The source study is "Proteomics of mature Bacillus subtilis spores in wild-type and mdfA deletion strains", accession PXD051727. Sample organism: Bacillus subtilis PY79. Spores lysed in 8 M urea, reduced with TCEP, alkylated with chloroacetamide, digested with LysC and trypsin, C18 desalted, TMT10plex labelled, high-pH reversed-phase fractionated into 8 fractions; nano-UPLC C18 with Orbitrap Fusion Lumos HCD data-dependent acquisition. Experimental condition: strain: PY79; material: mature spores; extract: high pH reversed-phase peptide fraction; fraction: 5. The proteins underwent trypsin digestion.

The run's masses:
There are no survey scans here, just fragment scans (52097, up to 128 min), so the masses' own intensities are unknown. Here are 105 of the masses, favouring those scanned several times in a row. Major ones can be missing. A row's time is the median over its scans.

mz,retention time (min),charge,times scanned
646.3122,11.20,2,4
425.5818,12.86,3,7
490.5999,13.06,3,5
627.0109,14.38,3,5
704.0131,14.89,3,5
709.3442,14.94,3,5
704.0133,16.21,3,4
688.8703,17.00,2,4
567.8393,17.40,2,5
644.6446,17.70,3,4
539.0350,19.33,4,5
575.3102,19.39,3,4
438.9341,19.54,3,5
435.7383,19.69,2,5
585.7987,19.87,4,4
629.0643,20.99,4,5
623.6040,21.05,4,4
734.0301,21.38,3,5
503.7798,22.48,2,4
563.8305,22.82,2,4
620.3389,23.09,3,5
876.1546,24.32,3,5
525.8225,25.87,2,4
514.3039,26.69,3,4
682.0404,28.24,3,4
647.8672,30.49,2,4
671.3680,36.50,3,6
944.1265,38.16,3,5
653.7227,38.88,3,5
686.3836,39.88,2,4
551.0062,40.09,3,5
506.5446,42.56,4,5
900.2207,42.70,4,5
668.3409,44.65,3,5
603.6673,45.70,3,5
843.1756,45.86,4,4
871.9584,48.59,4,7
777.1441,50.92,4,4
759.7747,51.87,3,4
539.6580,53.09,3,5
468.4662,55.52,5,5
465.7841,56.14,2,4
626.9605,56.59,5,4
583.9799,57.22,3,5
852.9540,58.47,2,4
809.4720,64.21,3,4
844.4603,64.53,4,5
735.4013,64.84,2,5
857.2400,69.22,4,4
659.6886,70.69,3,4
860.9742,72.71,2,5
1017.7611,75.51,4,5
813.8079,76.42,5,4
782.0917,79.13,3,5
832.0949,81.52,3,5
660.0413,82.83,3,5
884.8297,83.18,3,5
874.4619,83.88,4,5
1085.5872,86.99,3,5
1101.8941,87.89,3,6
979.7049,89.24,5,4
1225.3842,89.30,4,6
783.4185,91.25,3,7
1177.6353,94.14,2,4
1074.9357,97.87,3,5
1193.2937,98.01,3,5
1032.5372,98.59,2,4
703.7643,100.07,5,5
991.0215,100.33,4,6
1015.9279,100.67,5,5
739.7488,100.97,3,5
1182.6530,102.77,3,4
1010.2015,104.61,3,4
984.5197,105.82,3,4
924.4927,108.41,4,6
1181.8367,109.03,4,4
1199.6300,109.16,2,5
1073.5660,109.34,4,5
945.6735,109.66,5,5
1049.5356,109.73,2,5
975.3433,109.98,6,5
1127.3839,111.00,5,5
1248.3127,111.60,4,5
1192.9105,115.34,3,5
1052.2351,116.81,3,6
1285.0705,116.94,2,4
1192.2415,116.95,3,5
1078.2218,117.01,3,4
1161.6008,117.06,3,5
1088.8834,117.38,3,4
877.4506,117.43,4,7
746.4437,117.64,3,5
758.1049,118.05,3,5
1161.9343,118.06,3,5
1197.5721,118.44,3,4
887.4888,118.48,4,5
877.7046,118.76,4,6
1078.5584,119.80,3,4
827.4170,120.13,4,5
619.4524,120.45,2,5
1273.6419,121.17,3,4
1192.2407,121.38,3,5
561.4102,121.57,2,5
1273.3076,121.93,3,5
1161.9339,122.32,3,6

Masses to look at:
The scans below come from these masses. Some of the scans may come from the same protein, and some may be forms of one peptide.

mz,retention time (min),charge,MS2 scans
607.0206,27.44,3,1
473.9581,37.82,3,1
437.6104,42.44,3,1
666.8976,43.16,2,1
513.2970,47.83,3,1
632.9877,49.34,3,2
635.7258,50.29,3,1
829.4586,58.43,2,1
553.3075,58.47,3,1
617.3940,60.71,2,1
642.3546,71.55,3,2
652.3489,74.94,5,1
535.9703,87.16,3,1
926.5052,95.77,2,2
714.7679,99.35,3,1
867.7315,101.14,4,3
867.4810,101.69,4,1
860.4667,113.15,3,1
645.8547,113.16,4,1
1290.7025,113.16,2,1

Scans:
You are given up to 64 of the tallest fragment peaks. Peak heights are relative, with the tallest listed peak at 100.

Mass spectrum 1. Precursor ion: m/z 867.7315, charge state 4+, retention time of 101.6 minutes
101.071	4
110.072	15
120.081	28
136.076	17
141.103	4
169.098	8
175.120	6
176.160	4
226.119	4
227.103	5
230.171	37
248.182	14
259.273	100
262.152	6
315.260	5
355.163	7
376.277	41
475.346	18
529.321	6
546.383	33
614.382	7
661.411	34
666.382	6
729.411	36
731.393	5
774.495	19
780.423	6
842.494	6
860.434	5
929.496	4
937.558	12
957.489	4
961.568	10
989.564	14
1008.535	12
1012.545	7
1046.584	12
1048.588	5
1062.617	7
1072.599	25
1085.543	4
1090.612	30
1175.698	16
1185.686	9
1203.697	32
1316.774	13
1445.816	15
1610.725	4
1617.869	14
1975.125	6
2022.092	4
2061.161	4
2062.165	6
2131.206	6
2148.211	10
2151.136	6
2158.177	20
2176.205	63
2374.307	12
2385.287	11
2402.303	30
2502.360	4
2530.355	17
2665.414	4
Peptide: [+229.1629]-IRDDLFTLLEGDK[+229.1629]SNPEQYLDAVK[+229.1629] isolated at M+1 0.99
Fragment matches: b15 (2176.205) | y1 (376.277) | intact tag (230.171) | b4 (729.411) | y4 (661.411) | y3 (546.383) | b8 (1203.697) | b17 (2402.303) | b7 (1090.612) | Imm-F (120.081) | b7-18 (1072.599) | b15-18 (2158.177) | y5 (774.495) | y2 (475.346) | Imm-Y (136.076) | b18 (2530.355) | a8 (1175.698) | b10 (1445.816) | b6 (989.564) | b12 (1617.869) | b9 (1316.774) | a17 (2374.307) | y6 (937.558) | b17-17 (2385.287) | a15 (2148.211) | a6 (961.568) | b8-18 (1185.686) | b3 (614.382) | int(PEQ) (355.163) | a7 (1062.617) | b14 (2062.165) | y15 (2151.136) | b5 (842.494) | b13 (1975.125) | int(PE) (227.103) | a1 (315.260) | y7-17 (1048.588) | y14 (2022.092) | Imm-Q (101.071) | a18 (2502.360)

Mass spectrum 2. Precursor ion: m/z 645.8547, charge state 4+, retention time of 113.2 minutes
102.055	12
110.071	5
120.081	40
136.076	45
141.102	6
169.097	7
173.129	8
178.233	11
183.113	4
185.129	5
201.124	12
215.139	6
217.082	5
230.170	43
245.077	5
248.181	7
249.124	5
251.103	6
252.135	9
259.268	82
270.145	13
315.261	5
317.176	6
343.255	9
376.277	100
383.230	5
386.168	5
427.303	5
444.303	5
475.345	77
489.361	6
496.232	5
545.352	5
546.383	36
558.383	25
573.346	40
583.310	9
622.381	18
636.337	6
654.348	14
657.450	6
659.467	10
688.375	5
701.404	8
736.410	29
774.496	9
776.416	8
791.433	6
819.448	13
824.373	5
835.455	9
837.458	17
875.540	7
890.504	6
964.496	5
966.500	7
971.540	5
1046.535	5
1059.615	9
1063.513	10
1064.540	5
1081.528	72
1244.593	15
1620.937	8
Peptide: [+229.1629]-ITEYTEDYISLFTDLAVK[+229.1629] isolated at M+1 0.99
Fragment matches: y1 (376.277) | y2 (475.345) | b7 (1081.528) | Imm-Y (136.076) | intact tag (230.170) | b3 (573.346) | Imm-F (120.081) | y3 (546.383) | b4 (736.410) | b5 (837.458) | b8 (1244.593) | b5-18 (819.448) | int(IS) (201.124) | Imm-E (102.055) | y4 (659.467) | b7-18 (1063.513) | b1 (343.255) | y5 (774.496) | int(IS-28) (173.129) | b6 (966.500) | y6 (875.540) | int(FT) (249.124) | int(TD) (217.082) | b2 (444.303) | a1 (315.261) | int(ED) (245.077) | int(LA) (185.129) | a3 (545.352) | int(IS-18) (183.113)

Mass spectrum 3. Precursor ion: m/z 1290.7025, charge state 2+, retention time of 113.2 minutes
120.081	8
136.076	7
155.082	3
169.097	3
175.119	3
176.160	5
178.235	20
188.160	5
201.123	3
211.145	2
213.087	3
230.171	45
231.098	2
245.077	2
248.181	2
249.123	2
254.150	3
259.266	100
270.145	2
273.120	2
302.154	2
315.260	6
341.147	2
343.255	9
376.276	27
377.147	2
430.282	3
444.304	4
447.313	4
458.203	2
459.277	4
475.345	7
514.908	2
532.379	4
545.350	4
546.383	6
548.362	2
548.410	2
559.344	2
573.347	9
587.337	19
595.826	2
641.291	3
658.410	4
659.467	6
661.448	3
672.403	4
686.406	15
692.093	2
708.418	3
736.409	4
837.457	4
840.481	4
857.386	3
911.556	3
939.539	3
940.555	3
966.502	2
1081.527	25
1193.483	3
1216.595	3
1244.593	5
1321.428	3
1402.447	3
Peptide: [+229.1629]-ITEYTEDYISLFTDLAVK[+229.1629] isolated at M+1 0.99
Fragment matches: intact tag (230.171) | y1 (376.276) | b7 (1081.527) | b1 (343.255) | b3 (573.347) | Imm-F (120.081) | Imm-Y (136.076) | y2 (475.345) | y3 (546.383) | a1 (315.260) | y4 (659.467) | b8 (1244.593) | b5 (837.457) | b4 (736.409) | b2 (444.304) | a3 (545.350) | a8 (1216.595) | a4 (708.418) | b6 (966.502)

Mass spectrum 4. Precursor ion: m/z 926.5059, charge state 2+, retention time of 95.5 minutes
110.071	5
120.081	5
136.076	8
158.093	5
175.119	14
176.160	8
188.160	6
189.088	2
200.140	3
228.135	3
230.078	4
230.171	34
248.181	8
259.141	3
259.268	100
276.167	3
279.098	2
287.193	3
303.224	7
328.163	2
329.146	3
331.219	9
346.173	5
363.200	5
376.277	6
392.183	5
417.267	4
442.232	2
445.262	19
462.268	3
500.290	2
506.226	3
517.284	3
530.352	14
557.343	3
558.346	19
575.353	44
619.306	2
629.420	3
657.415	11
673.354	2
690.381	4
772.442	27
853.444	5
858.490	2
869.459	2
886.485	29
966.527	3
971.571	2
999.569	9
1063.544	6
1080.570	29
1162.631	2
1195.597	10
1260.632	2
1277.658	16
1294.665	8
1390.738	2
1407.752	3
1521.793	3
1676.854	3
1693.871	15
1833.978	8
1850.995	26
Peptide: no reliable match

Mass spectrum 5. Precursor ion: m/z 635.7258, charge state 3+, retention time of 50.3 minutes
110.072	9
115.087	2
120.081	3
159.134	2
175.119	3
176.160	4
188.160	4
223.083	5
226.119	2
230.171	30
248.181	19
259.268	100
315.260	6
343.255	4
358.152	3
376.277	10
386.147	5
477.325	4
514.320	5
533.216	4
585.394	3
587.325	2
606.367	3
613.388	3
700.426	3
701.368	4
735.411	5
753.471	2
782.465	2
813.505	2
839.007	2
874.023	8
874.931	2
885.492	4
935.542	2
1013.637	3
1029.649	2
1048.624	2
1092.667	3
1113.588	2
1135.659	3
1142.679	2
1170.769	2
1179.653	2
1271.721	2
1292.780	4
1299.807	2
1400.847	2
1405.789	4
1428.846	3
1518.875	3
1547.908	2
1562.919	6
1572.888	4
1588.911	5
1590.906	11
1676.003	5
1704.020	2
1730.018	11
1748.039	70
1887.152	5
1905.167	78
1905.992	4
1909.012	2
Peptide: [+229.1629]-LGNVSLK[+229.1629]EETK[+229.1629] 0.90
Fragment matches: p (1905.167) | intact tag (230.171) | y1 (376.277) | y10 (1562.919) | a1 (315.260) | b3 (514.320) | y4 (735.411) | b1 (343.255) | y7 (1292.780) | y2 (477.325) | y5 (1092.667) | b4 (613.388) | b5 (700.426) | b9 (1428.846) | y3 (606.367) | a4 (585.394) | b7 (1170.769) | b6 (813.505) | a9 (1400.847) | b8 (1299.807)

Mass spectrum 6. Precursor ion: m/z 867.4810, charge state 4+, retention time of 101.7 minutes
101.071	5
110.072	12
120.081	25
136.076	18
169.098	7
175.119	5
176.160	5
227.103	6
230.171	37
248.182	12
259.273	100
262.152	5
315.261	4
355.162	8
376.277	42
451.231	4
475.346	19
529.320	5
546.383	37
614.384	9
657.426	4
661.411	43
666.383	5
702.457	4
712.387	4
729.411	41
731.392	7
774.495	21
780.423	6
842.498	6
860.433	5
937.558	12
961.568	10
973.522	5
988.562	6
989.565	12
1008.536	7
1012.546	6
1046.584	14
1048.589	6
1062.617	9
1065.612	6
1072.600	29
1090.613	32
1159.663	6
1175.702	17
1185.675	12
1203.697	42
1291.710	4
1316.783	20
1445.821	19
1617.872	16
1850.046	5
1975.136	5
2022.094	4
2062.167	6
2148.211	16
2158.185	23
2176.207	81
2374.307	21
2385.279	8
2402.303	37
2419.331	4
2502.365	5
Peptide: [+229.1629]-IRDDLFTLLEGDK[+229.1629]SNPEQYLDAVK[+229.1629] 0.99
Fragment matches: b15 (2176.207) | y4 (661.411) | y1 (376.277) | b8 (1203.697) | b4 (729.411) | y3 (546.383) | intact tag (230.171) | b17 (2402.303) | b7 (1090.613) | b7-18 (1072.600) | Imm-F (120.081) | b15-18 (2158.185) | a17 (2374.307) | y5 (774.495) | b9 (1316.783) | y2 (475.346) | b10 (1445.821) | Imm-Y (136.076) | a8 (1175.702) | a15 (2148.211) | b12 (1617.872) | y6 (937.558) | b6 (989.565) | a6 (961.568) | a7 (1062.617) | b3 (614.384) | b17-17 (2385.279) | int(PEQ) (355.162) | y7 (1065.612) | b5 (842.498) | y7-17 (1048.589) | int(PE) (227.103) | b14 (2062.167) | b13 (1975.136) | Imm-Q (101.071) | y12 (1850.046) | a1 (315.261) | b4-17 (712.387) | y14 (2022.094) | y9 (1291.710)

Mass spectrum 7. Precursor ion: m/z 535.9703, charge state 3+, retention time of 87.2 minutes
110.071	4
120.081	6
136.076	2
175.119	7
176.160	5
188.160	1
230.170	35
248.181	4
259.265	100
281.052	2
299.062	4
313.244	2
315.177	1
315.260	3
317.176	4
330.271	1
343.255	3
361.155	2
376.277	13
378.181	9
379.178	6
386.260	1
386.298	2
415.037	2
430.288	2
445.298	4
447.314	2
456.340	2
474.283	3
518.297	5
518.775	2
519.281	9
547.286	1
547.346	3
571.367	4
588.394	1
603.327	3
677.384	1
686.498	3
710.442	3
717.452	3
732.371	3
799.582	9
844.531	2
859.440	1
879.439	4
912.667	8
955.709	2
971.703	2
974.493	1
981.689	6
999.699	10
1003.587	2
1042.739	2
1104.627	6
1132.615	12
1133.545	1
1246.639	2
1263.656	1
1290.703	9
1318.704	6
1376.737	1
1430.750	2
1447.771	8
Peptide: [+229.1629]-ILDRFEEWIR 0.99
Fragment matches: intact tag (230.170) | b7 (1132.615) | a8 (1290.703) | y1 (175.119) | b8 (1318.704) | a7 (1104.627) | Imm-F (120.081) | b3 (571.367) | y6 (879.439) | b1 (343.255) | y5 (732.371) | y3 (474.283) | b4-17 (710.442) | y4 (603.327) | a1 (315.260) | b6 (1003.587) | b2 (456.340) | y8-17 (1133.545) | y9 (1263.656)

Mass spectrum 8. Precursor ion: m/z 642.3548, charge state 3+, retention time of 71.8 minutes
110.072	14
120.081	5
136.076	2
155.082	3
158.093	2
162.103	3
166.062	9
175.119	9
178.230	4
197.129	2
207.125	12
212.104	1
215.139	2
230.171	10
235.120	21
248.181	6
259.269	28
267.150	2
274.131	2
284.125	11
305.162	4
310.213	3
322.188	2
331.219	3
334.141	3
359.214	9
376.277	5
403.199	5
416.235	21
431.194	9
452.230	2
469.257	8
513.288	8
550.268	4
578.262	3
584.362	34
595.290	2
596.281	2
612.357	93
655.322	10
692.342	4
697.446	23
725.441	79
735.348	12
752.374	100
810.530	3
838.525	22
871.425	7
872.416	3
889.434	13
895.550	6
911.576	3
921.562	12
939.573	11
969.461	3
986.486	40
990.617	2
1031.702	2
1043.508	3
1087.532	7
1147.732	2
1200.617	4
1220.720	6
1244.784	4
Peptide: [+229.1629]-EGPVILTPHPGEFFR 0.99
Fragment matches: y6 (752.374) | b4 (612.357) | b5 (725.441) | y8 (986.486) | a4 (584.362) | a5 (697.446) | b6 (838.525) | b2 (416.235) | int(PH) (235.120) | Imm-H (110.072) | y7 (889.434) | y6-17 (735.348) | int(PH-28) (207.125) | b7-18 (921.562) | int(PGE) (284.125) | b7 (939.573) | intact tag (230.171) | y5 (655.322) | int(PGEF) (431.194) | b1 (359.214) | y1 (175.119) | y3 (469.257) | b3 (513.288) | y7-18 (871.425) | y9 (1087.532) | Imm-F (120.081) | y10 (1200.617) | y2-17 (305.162) | int(GP) (155.082) | int(PGEFF) (578.262) | int(PVI) (310.213) | a6 (810.530) | y8-17 (969.461) | a7 (911.576) | a1 (331.219) | int(GEF) (334.141) | y3-17 (452.230) | y2 (322.188) | int(LT) (215.139) | int(PV) (197.129) | y1-17 (158.093)

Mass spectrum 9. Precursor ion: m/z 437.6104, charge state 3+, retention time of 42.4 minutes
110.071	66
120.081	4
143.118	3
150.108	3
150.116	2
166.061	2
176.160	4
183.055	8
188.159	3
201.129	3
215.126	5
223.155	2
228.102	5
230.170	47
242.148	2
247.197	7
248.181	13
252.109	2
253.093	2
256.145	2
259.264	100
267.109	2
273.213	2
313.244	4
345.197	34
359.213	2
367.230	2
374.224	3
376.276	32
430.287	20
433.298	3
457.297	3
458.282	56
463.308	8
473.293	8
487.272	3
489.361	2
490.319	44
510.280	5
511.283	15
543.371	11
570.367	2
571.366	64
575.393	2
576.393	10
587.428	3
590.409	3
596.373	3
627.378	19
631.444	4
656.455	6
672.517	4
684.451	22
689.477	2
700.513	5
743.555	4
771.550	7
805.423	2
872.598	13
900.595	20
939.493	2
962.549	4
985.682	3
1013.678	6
Peptide: [+229.1629]-DILLHNK[+229.1629] 0.99
Fragment matches: Imm-H (110.071) | b3 (571.366) | b2 (458.282) | intact tag (230.170) | y2 (490.319) | b1 (345.197) | y1 (376.276) | b4 (684.451) | a2 (430.287) | y3 (627.378) | a3 (543.371) | y2-17 (473.293) | a4 (656.455) | int(HN) (252.109)

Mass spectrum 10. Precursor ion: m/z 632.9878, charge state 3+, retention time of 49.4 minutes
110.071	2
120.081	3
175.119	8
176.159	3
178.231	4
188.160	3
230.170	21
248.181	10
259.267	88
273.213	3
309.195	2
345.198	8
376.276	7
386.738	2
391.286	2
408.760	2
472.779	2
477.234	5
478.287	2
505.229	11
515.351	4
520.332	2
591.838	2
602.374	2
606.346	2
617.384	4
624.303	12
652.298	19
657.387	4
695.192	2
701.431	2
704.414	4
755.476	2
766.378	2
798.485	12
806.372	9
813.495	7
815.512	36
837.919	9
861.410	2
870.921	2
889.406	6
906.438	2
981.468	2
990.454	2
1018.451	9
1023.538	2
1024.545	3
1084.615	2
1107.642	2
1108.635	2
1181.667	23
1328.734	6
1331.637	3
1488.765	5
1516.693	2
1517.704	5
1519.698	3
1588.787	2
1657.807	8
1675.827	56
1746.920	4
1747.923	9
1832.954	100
Peptide: [+229.1629]-DC[+57.0215]FPGM[+15.9949]EPWK[+229.1629]R 0.99
Fragment matches: y4 (815.512) | y8-64 (1181.667) | intact tag (230.170) | b3 (652.298) | a3 (624.303) | y4-17 (798.485) | b2 (505.229) | b7-64 (1018.451) | b5 (806.372) | y1 (175.119) | b1 (345.198) | b6-64 (889.406) | y9-64 (1328.734) | y10-64 (1488.765) | a2 (477.234) | y2-17 (515.351) | Imm-F (120.081) | y3-17 (701.431) | y7-64 (1084.615) | y5^2 (472.779)

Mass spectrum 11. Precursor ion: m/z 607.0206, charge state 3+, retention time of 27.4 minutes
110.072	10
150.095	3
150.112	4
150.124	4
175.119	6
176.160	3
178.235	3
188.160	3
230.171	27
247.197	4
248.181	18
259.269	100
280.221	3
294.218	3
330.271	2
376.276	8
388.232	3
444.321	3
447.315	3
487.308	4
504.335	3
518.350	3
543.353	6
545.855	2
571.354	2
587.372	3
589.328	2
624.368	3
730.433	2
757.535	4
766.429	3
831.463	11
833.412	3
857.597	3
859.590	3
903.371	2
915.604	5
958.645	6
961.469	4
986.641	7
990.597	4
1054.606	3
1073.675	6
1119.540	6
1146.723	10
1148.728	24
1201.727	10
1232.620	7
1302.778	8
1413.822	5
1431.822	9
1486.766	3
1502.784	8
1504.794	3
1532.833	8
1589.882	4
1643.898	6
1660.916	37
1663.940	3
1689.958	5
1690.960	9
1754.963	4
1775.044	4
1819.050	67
Peptide: [+229.1629]-K[+229.1629]LGTGASQTEVNR 0.99
Fragment matches: p (1819.050) | intact tag (230.171) | b8 (1201.727) | b10 (1431.822) | b9 (1302.778) | b6 (986.641) | y12 (1232.620) | y11 (1119.540) | y1 (175.119) | a6 (958.645) | b7 (1073.675) | b5 (915.604) | b10-18 (1413.822) | y9 (961.469) | b3 (757.535) | y3 (388.232) | b1^2 (294.218) | y7 (833.412)

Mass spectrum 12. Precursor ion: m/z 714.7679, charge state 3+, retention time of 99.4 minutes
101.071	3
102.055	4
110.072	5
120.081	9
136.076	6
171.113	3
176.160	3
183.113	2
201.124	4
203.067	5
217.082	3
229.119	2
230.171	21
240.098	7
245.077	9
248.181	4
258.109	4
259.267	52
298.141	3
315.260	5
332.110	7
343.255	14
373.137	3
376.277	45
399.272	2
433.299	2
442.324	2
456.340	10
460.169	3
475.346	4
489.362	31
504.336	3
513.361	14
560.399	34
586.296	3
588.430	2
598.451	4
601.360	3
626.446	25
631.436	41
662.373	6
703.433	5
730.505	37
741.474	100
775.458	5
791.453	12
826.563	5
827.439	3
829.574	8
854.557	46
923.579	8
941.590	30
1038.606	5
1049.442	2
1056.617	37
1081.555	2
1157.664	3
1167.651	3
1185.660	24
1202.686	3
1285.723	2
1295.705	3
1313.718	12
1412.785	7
Peptide: [+229.1629]-IIGIDISDEQVVAALK[+229.1629] 0.99
Fragment matches: b5 (741.474) | b6 (854.557) | y1 (376.277) | y4 (631.436) | b8 (1056.617) | y5 (730.505) | y3 (560.399) | y2 (489.362) | b7 (941.590) | b4 (626.446) | b9 (1185.660) | intact tag (230.171) | b3 (513.361) | b1 (343.255) | b10 (1313.718) | b2 (456.340) | int(DE) (245.077) | b7-18 (923.579) | y6 (829.574) | int(EQ-18) (240.098) | b11 (1412.785) | int(SDE) (332.110) | b8-18 (1038.606) | int(SD) (203.067) | a6 (826.563) | a1 (315.260) | int(EQ) (258.109) | int(IS) (201.124) | a4 (598.451) | Imm-E (102.055) | int(IG) (171.113) | Imm-Q (101.071) | int(SDEQ) (460.169) | b9-18 (1167.651) | int(DEQ) (373.137) | a9 (1157.664) | int(DE-28) (217.082) | y9^2 (601.360) | b10-18 (1295.705) | a10 (1285.723) | int(ID) (229.119) | int(IS-18) (183.113)

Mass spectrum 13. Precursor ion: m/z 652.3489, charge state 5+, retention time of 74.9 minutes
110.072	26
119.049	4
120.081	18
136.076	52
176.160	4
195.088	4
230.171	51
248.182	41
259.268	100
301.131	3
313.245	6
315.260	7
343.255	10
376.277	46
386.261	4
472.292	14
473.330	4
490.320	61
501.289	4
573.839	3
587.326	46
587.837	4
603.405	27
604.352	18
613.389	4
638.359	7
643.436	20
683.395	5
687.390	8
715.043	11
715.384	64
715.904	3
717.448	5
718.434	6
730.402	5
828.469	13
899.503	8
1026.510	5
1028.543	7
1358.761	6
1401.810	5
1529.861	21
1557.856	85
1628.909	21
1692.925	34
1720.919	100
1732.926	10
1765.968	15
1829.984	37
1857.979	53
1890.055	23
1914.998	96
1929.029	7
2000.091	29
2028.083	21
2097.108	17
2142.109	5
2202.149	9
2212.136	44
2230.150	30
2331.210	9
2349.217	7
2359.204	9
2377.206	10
Peptide: unknown

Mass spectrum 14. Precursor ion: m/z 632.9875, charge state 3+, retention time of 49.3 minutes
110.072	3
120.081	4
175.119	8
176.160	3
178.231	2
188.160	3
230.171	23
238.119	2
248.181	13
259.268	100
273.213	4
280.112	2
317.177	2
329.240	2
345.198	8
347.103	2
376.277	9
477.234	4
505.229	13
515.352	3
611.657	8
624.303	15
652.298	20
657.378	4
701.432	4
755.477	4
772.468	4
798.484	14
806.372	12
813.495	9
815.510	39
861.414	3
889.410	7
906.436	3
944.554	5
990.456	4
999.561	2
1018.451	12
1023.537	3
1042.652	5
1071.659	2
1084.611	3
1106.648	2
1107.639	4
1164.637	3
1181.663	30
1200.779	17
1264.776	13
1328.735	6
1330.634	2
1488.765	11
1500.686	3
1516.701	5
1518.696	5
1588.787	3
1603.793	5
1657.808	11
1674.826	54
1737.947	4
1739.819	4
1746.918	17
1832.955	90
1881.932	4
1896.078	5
The same precursor as scan 10 and at about the same time. Shared peaks include scan 10's b1, b2, b3, b5, y1 and y4.
Peptide: [+229.1629]-DC[+57.0215]FPGM[+15.9949]EPWK[+229.1629]R 0.99
Fragment matches: y4 (815.510) | y8-64 (1181.663) | intact tag (230.171) | b3 (652.298) | a3 (624.303) | y4-17 (798.484) | b2 (505.229) | b5 (806.372) | b7-64 (1018.451) | y10-64 (1488.765) | b1 (345.198) | y1 (175.119) | p-64^3 (611.657) | b6-64 (889.410) | y9-64 (1328.735) | y5 (944.554) | Imm-F (120.081) | y3-17 (701.432) | a2 (477.234) | y7-64 (1084.611) | y2-17 (515.352)

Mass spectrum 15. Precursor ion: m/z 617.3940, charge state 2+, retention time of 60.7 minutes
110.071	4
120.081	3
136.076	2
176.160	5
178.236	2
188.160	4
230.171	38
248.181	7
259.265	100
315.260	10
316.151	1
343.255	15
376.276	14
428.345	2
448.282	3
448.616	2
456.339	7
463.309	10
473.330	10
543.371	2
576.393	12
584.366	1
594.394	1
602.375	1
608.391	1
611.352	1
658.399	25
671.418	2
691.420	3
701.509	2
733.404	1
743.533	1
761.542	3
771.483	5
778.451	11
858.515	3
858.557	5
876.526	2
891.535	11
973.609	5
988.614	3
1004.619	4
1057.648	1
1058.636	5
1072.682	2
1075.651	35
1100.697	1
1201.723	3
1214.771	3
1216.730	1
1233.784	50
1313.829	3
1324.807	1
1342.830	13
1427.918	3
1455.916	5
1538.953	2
Peptide: [+229.1629]-LLSDISK[+229.1629] 0.99
Fragment matches: p (1233.784) | intact tag (230.171) | b4 (658.399) | b1 (343.255) | y1 (376.276) | y3 (576.393) | y6 (891.535) | y5 (778.451) | a1 (315.260) | y2 (463.309) | b2 (456.339) | b5 (771.483) | y4 (691.420) | b6 (858.515) | b3 (543.371) | a2 (428.345) | int(LSD) (316.151) | p-18^2 (608.391)

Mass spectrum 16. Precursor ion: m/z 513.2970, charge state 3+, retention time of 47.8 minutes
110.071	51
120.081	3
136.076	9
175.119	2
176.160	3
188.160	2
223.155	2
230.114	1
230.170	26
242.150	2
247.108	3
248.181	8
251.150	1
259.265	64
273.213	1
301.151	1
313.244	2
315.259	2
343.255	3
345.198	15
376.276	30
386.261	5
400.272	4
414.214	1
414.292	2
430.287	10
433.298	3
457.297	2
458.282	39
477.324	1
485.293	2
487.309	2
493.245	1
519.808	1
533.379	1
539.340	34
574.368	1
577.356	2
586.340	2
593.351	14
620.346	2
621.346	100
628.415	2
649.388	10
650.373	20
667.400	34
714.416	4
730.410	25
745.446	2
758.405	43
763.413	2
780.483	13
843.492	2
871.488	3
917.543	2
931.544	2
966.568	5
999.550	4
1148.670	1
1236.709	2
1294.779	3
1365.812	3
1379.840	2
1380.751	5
Peptide: [+229.1629]-DIYHIQYK[+229.1629] 0.99
Fragment matches: b3 (621.346) | Imm-H (110.071) | b4 (758.405) | b2 (458.282) | y3 (667.400) | y2 (539.340) | y1 (376.276) | intact tag (230.170) | a4 (730.410) | y3-17 (650.373) | b1 (345.198) | a3 (593.351) | y4 (780.483) | a2 (430.287) | y3-18 (649.388) | Imm-Y (136.076) | b6 (999.550) | b5 (871.488) | int(HI-28) (223.155) | a5 (843.492) | int(IQ) (242.150) | y5 (917.543) | int(HI) (251.150) | int(IYH) (414.214)

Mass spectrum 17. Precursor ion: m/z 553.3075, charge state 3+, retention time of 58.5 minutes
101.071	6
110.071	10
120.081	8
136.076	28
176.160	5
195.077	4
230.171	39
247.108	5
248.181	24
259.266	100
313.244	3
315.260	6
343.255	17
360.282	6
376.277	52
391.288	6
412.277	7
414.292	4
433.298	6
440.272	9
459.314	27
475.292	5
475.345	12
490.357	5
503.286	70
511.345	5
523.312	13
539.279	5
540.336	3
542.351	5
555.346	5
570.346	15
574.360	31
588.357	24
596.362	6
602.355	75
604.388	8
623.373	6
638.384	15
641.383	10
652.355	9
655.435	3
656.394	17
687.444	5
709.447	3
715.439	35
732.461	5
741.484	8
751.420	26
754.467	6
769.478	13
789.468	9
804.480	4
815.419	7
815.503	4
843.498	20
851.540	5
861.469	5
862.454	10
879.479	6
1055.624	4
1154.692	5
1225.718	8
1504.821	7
Peptide: [+229.1629]-IC[+57.0215]VIQYEM[+15.9949]K[+229.1629] 0.99
Fragment matches: b3 (602.355) | b2 (503.286) | y1 (376.277) | intact tag (230.171) | b4 (715.439) | a3 (574.360) | Imm-Y (136.076) | y2-64 (459.314) | y4-64 (751.420) | y3-64 (588.357) | b5 (843.498) | b1 (343.255) | y2 (523.312) | y3 (652.355) | y4 (815.419) | y5-64 (879.479) | Imm-Q (101.071) | a1 (315.260) | a4 (687.444) | a2 (475.292) | a5 (815.503)

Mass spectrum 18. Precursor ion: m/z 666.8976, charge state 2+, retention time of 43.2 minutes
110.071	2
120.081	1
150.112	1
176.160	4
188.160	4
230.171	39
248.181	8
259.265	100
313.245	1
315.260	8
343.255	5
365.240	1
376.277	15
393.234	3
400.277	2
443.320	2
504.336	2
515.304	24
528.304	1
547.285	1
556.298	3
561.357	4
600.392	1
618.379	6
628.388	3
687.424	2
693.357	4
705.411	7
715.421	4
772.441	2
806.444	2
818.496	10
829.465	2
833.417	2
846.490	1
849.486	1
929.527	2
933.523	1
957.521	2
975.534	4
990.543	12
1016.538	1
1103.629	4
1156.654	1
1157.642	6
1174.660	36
Peptide: [+229.1629]-IGDLSGGQK[+229.1629] 0.99
Fragment matches: intact tag (230.171) | b3 (515.304) | y1 (376.277) | y8 (990.543) | y6 (818.496) | a1 (315.260) | y5 (705.411) | y4 (618.379) | b1 (343.255) | b5 (715.421) | y3 (561.357) | b4 (628.388) | b2 (400.277) | b7 (829.465) | b8 (957.521) | y2 (504.336) | b6 (772.441) | a8 (929.527) | a5 (687.424) | y7 (933.523) | a4 (600.392)

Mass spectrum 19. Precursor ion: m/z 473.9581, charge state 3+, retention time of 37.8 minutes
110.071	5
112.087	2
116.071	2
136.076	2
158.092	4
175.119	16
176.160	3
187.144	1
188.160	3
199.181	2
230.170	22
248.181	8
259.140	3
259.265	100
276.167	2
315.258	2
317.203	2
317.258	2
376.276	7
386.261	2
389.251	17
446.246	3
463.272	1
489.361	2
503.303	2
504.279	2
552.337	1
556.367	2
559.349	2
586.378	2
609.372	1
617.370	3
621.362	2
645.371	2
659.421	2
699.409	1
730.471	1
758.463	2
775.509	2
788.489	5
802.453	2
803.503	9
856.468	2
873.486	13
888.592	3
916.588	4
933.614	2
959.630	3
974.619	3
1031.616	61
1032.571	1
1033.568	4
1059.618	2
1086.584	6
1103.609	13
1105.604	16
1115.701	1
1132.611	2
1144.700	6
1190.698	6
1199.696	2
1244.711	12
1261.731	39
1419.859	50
Peptide: [+229.1629]-SEK[+229.1629]LDLTR 0.99
Fragment matches: b5 (1031.616) | p (1419.859) | intact tag (230.170) | y3 (389.251) | y1 (175.119) | b3 (803.503) | b6 (1144.700) | y1-17 (158.092) | b4 (916.588) | y2-17 (259.140) | b2 (446.246) | a4 (888.592) | y6 (974.619) | a3 (775.509) | b1 (317.203) | y4 (504.279) | y2 (276.167) | Imm-R-17 (112.087) | int(K[+229.1629]LD) (586.378) | y7^2 (552.337)

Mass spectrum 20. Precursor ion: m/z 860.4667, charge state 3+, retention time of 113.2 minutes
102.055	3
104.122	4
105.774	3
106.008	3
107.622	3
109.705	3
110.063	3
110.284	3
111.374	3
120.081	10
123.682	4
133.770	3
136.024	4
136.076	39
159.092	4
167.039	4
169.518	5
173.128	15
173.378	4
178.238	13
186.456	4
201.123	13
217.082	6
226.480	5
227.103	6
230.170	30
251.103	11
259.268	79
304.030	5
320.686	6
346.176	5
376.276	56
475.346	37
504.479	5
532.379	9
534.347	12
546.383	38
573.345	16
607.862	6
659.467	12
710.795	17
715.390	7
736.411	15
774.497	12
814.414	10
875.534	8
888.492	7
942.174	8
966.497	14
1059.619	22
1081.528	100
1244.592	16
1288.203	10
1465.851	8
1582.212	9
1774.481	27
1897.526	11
Peptide: [+229.1629]-ITEYTEDYISLFTDLAVK[+229.1629] 0.99
Fragment matches: b7 (1081.528) | y1 (376.276) | Imm-Y (136.076) | y3 (546.383) | y2 (475.346) | intact tag (230.170) | b3 (573.345) | b8 (1244.592) | int(IS-28) (173.128) | b4 (736.411) | b6 (966.497) | int(IS) (201.123) | y4 (659.467) | y5 (774.497) | Imm-F (120.081) | y6 (875.534) | int(TD) (217.082) | Imm-E (102.055)

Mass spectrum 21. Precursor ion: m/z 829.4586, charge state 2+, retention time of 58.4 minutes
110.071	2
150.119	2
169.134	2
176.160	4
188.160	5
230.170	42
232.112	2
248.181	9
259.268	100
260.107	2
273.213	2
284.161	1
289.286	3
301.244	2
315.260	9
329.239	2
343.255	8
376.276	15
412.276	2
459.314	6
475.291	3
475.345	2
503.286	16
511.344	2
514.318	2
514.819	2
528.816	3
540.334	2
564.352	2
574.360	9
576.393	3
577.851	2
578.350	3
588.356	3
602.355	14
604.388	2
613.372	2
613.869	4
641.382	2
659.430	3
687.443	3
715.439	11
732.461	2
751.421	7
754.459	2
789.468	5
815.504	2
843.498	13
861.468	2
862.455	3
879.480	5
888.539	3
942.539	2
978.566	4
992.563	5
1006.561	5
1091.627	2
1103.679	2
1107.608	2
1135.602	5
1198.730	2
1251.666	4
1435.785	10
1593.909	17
The same neutral mass as scan 17, at another charge and at about the same time. Recurring here: scan 17's b1, b2, b3, b4, b5 and y1.
Peptide: [+229.1629]-IC[+57.0215]VIQYEM[+15.9949]K[+229.1629] 0.99
Fragment matches: intact tag (230.170) | b2 (503.286) | y1 (376.276) | b3 (602.355) | b5 (843.498) | b4 (715.439) | a3 (574.360) | a1 (315.260) | b1 (343.255) | y4-64 (751.421) | y2-64 (459.314) | b7 (1135.602) | b6 (1006.561) | y6-64 (992.563) | y5-64 (879.480) | y8-64 (1251.666) | a6 (978.566) | y3-64 (588.356) | a2 (475.291) | a4 (687.443) | a5 (815.504) | a7 (1107.608) | y7-64 (1091.627)

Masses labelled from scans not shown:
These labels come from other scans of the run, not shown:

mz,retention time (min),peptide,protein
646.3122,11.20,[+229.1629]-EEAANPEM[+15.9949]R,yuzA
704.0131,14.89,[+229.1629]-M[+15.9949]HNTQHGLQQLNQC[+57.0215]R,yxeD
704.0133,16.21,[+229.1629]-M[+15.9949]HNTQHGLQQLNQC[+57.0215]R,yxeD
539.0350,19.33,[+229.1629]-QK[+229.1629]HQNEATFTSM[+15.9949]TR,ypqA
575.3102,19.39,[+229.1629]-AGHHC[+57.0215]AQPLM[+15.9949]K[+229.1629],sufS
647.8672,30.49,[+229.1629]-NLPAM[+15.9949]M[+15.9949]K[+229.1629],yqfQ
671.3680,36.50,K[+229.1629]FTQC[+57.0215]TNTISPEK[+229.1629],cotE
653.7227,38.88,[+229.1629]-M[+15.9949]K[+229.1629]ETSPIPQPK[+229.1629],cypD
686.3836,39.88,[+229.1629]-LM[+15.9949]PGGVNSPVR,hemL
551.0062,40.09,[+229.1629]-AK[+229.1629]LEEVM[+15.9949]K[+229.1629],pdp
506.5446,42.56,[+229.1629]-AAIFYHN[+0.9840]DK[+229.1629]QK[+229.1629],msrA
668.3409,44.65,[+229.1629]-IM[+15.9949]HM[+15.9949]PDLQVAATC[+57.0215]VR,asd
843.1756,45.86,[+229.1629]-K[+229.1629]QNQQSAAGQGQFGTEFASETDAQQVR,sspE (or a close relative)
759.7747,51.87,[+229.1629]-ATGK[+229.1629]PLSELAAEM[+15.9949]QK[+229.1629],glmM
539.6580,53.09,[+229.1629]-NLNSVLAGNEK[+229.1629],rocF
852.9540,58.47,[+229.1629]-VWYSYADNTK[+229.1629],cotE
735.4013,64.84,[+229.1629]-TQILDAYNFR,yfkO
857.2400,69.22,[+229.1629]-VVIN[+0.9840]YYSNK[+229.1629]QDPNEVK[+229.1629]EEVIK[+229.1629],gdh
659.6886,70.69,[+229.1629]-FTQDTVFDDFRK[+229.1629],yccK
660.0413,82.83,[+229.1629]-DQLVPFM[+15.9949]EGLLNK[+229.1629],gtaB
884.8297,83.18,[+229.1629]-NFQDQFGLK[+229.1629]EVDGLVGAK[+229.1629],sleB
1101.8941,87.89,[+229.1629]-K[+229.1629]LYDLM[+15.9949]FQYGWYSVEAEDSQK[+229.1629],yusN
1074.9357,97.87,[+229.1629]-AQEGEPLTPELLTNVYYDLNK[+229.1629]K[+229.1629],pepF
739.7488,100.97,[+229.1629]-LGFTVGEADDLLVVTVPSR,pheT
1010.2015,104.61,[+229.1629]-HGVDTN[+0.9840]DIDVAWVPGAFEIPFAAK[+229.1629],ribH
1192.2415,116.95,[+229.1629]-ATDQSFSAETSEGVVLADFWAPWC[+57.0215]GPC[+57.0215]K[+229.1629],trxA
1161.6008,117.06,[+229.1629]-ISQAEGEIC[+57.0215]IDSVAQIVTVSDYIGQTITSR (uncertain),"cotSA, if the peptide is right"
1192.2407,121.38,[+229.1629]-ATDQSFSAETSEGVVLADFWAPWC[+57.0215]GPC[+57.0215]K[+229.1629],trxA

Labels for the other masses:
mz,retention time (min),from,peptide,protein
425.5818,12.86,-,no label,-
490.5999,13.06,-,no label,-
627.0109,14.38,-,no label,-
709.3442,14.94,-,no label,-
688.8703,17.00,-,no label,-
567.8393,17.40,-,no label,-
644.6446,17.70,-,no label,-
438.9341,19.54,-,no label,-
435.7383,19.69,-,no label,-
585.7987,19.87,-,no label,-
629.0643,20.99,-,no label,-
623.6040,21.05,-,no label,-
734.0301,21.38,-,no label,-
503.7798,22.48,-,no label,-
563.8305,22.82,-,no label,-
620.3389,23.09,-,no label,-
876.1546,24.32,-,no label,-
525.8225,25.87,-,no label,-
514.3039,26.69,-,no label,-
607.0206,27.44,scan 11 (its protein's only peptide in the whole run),[+229.1629]-K[+229.1629]LGTGASQTEVNR,glnL (rests on one peptide)
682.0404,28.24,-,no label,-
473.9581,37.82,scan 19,[+229.1629]-SEK[+229.1629]LDLTR,yhcX
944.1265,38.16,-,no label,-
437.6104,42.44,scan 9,[+229.1629]-DILLHNK[+229.1629],tyrA
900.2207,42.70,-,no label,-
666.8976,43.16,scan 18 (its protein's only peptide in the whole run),[+229.1629]-IGDLSGGQK[+229.1629],znuC (rests on one peptide)
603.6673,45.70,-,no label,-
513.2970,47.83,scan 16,[+229.1629]-DIYHIQYK[+229.1629],yhcX
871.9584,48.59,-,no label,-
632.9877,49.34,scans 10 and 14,[+229.1629]-DC[+57.0215]FPGM[+15.9949]EPWK[+229.1629]R,yhcX
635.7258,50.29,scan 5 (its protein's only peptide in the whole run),[+229.1629]-LGNVSLK[+229.1629]EETK[+229.1629],recO (rests on one peptide)
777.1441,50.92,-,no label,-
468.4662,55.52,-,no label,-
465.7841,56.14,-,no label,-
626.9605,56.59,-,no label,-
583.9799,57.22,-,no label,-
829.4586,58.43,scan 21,[+229.1629]-IC[+57.0215]VIQYEM[+15.9949]K[+229.1629],yhcX
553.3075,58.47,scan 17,[+229.1629]-IC[+57.0215]VIQYEM[+15.9949]K[+229.1629],yhcX
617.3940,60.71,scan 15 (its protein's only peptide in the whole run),[+229.1629]-LLSDISK[+229.1629],clsA (rests on one peptide)
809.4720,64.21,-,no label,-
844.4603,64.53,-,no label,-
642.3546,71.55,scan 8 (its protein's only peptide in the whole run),[+229.1629]-EGPVILTPHPGEFFR,nnrD (rests on one peptide)
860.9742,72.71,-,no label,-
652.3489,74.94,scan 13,no label,-
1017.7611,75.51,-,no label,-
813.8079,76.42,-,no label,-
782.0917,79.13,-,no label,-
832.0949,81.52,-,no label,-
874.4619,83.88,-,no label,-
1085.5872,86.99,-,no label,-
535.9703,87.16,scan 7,[+229.1629]-ILDRFEEWIR,tyrA
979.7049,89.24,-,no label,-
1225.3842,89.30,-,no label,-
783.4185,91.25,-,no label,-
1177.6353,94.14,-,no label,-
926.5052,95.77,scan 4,no label,-
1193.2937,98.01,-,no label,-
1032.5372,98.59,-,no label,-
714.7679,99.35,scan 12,[+229.1629]-IIGIDISDEQVVAALK[+229.1629],tyrA
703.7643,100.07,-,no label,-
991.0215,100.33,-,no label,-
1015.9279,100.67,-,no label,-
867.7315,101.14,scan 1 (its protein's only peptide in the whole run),[+229.1629]-IRDDLFTLLEGDK[+229.1629]SNPEQYLDAVK[+229.1629] isolated at M+1,yclM (rests on one peptide)
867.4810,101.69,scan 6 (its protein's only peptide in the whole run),[+229.1629]-IRDDLFTLLEGDK[+229.1629]SNPEQYLDAVK[+229.1629],yclM (rests on one peptide)
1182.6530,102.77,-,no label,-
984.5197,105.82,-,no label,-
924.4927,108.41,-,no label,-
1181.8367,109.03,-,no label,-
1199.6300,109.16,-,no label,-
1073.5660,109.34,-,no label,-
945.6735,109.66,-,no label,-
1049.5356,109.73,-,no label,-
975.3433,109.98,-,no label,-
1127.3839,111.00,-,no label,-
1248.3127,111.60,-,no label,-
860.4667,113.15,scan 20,[+229.1629]-ITEYTEDYISLFTDLAVK[+229.1629],yhcX
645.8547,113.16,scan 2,[+229.1629]-ITEYTEDYISLFTDLAVK[+229.1629] isolated at M+1,yhcX
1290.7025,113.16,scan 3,[+229.1629]-ITEYTEDYISLFTDLAVK[+229.1629] isolated at M+1,yhcX
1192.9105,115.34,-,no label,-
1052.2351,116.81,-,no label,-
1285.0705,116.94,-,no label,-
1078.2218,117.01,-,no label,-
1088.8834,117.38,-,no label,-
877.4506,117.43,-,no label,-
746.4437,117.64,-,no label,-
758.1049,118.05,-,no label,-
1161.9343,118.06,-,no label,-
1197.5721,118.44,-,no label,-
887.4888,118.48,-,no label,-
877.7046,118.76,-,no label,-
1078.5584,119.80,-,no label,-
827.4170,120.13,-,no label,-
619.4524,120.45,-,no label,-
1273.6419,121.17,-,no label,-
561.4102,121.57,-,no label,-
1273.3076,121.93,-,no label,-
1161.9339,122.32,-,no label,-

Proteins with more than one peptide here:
- Scans 2, 3, 10, 14, 16, 17, 19, 20 and 21: 5 peptides of Probable hydrolase YhcX (yhcX, P54608). These scans cover residues 2-9, 33-43, 231-239, 292-309 and 505-512 of its 513 residues.
- Scans 7, 9 and 12: 3 peptides of Prephenate dehydrogenase (tyrA, A3F3G2). These scans cover residues 33-48, 238-244 and 247-256 of its 371 residues.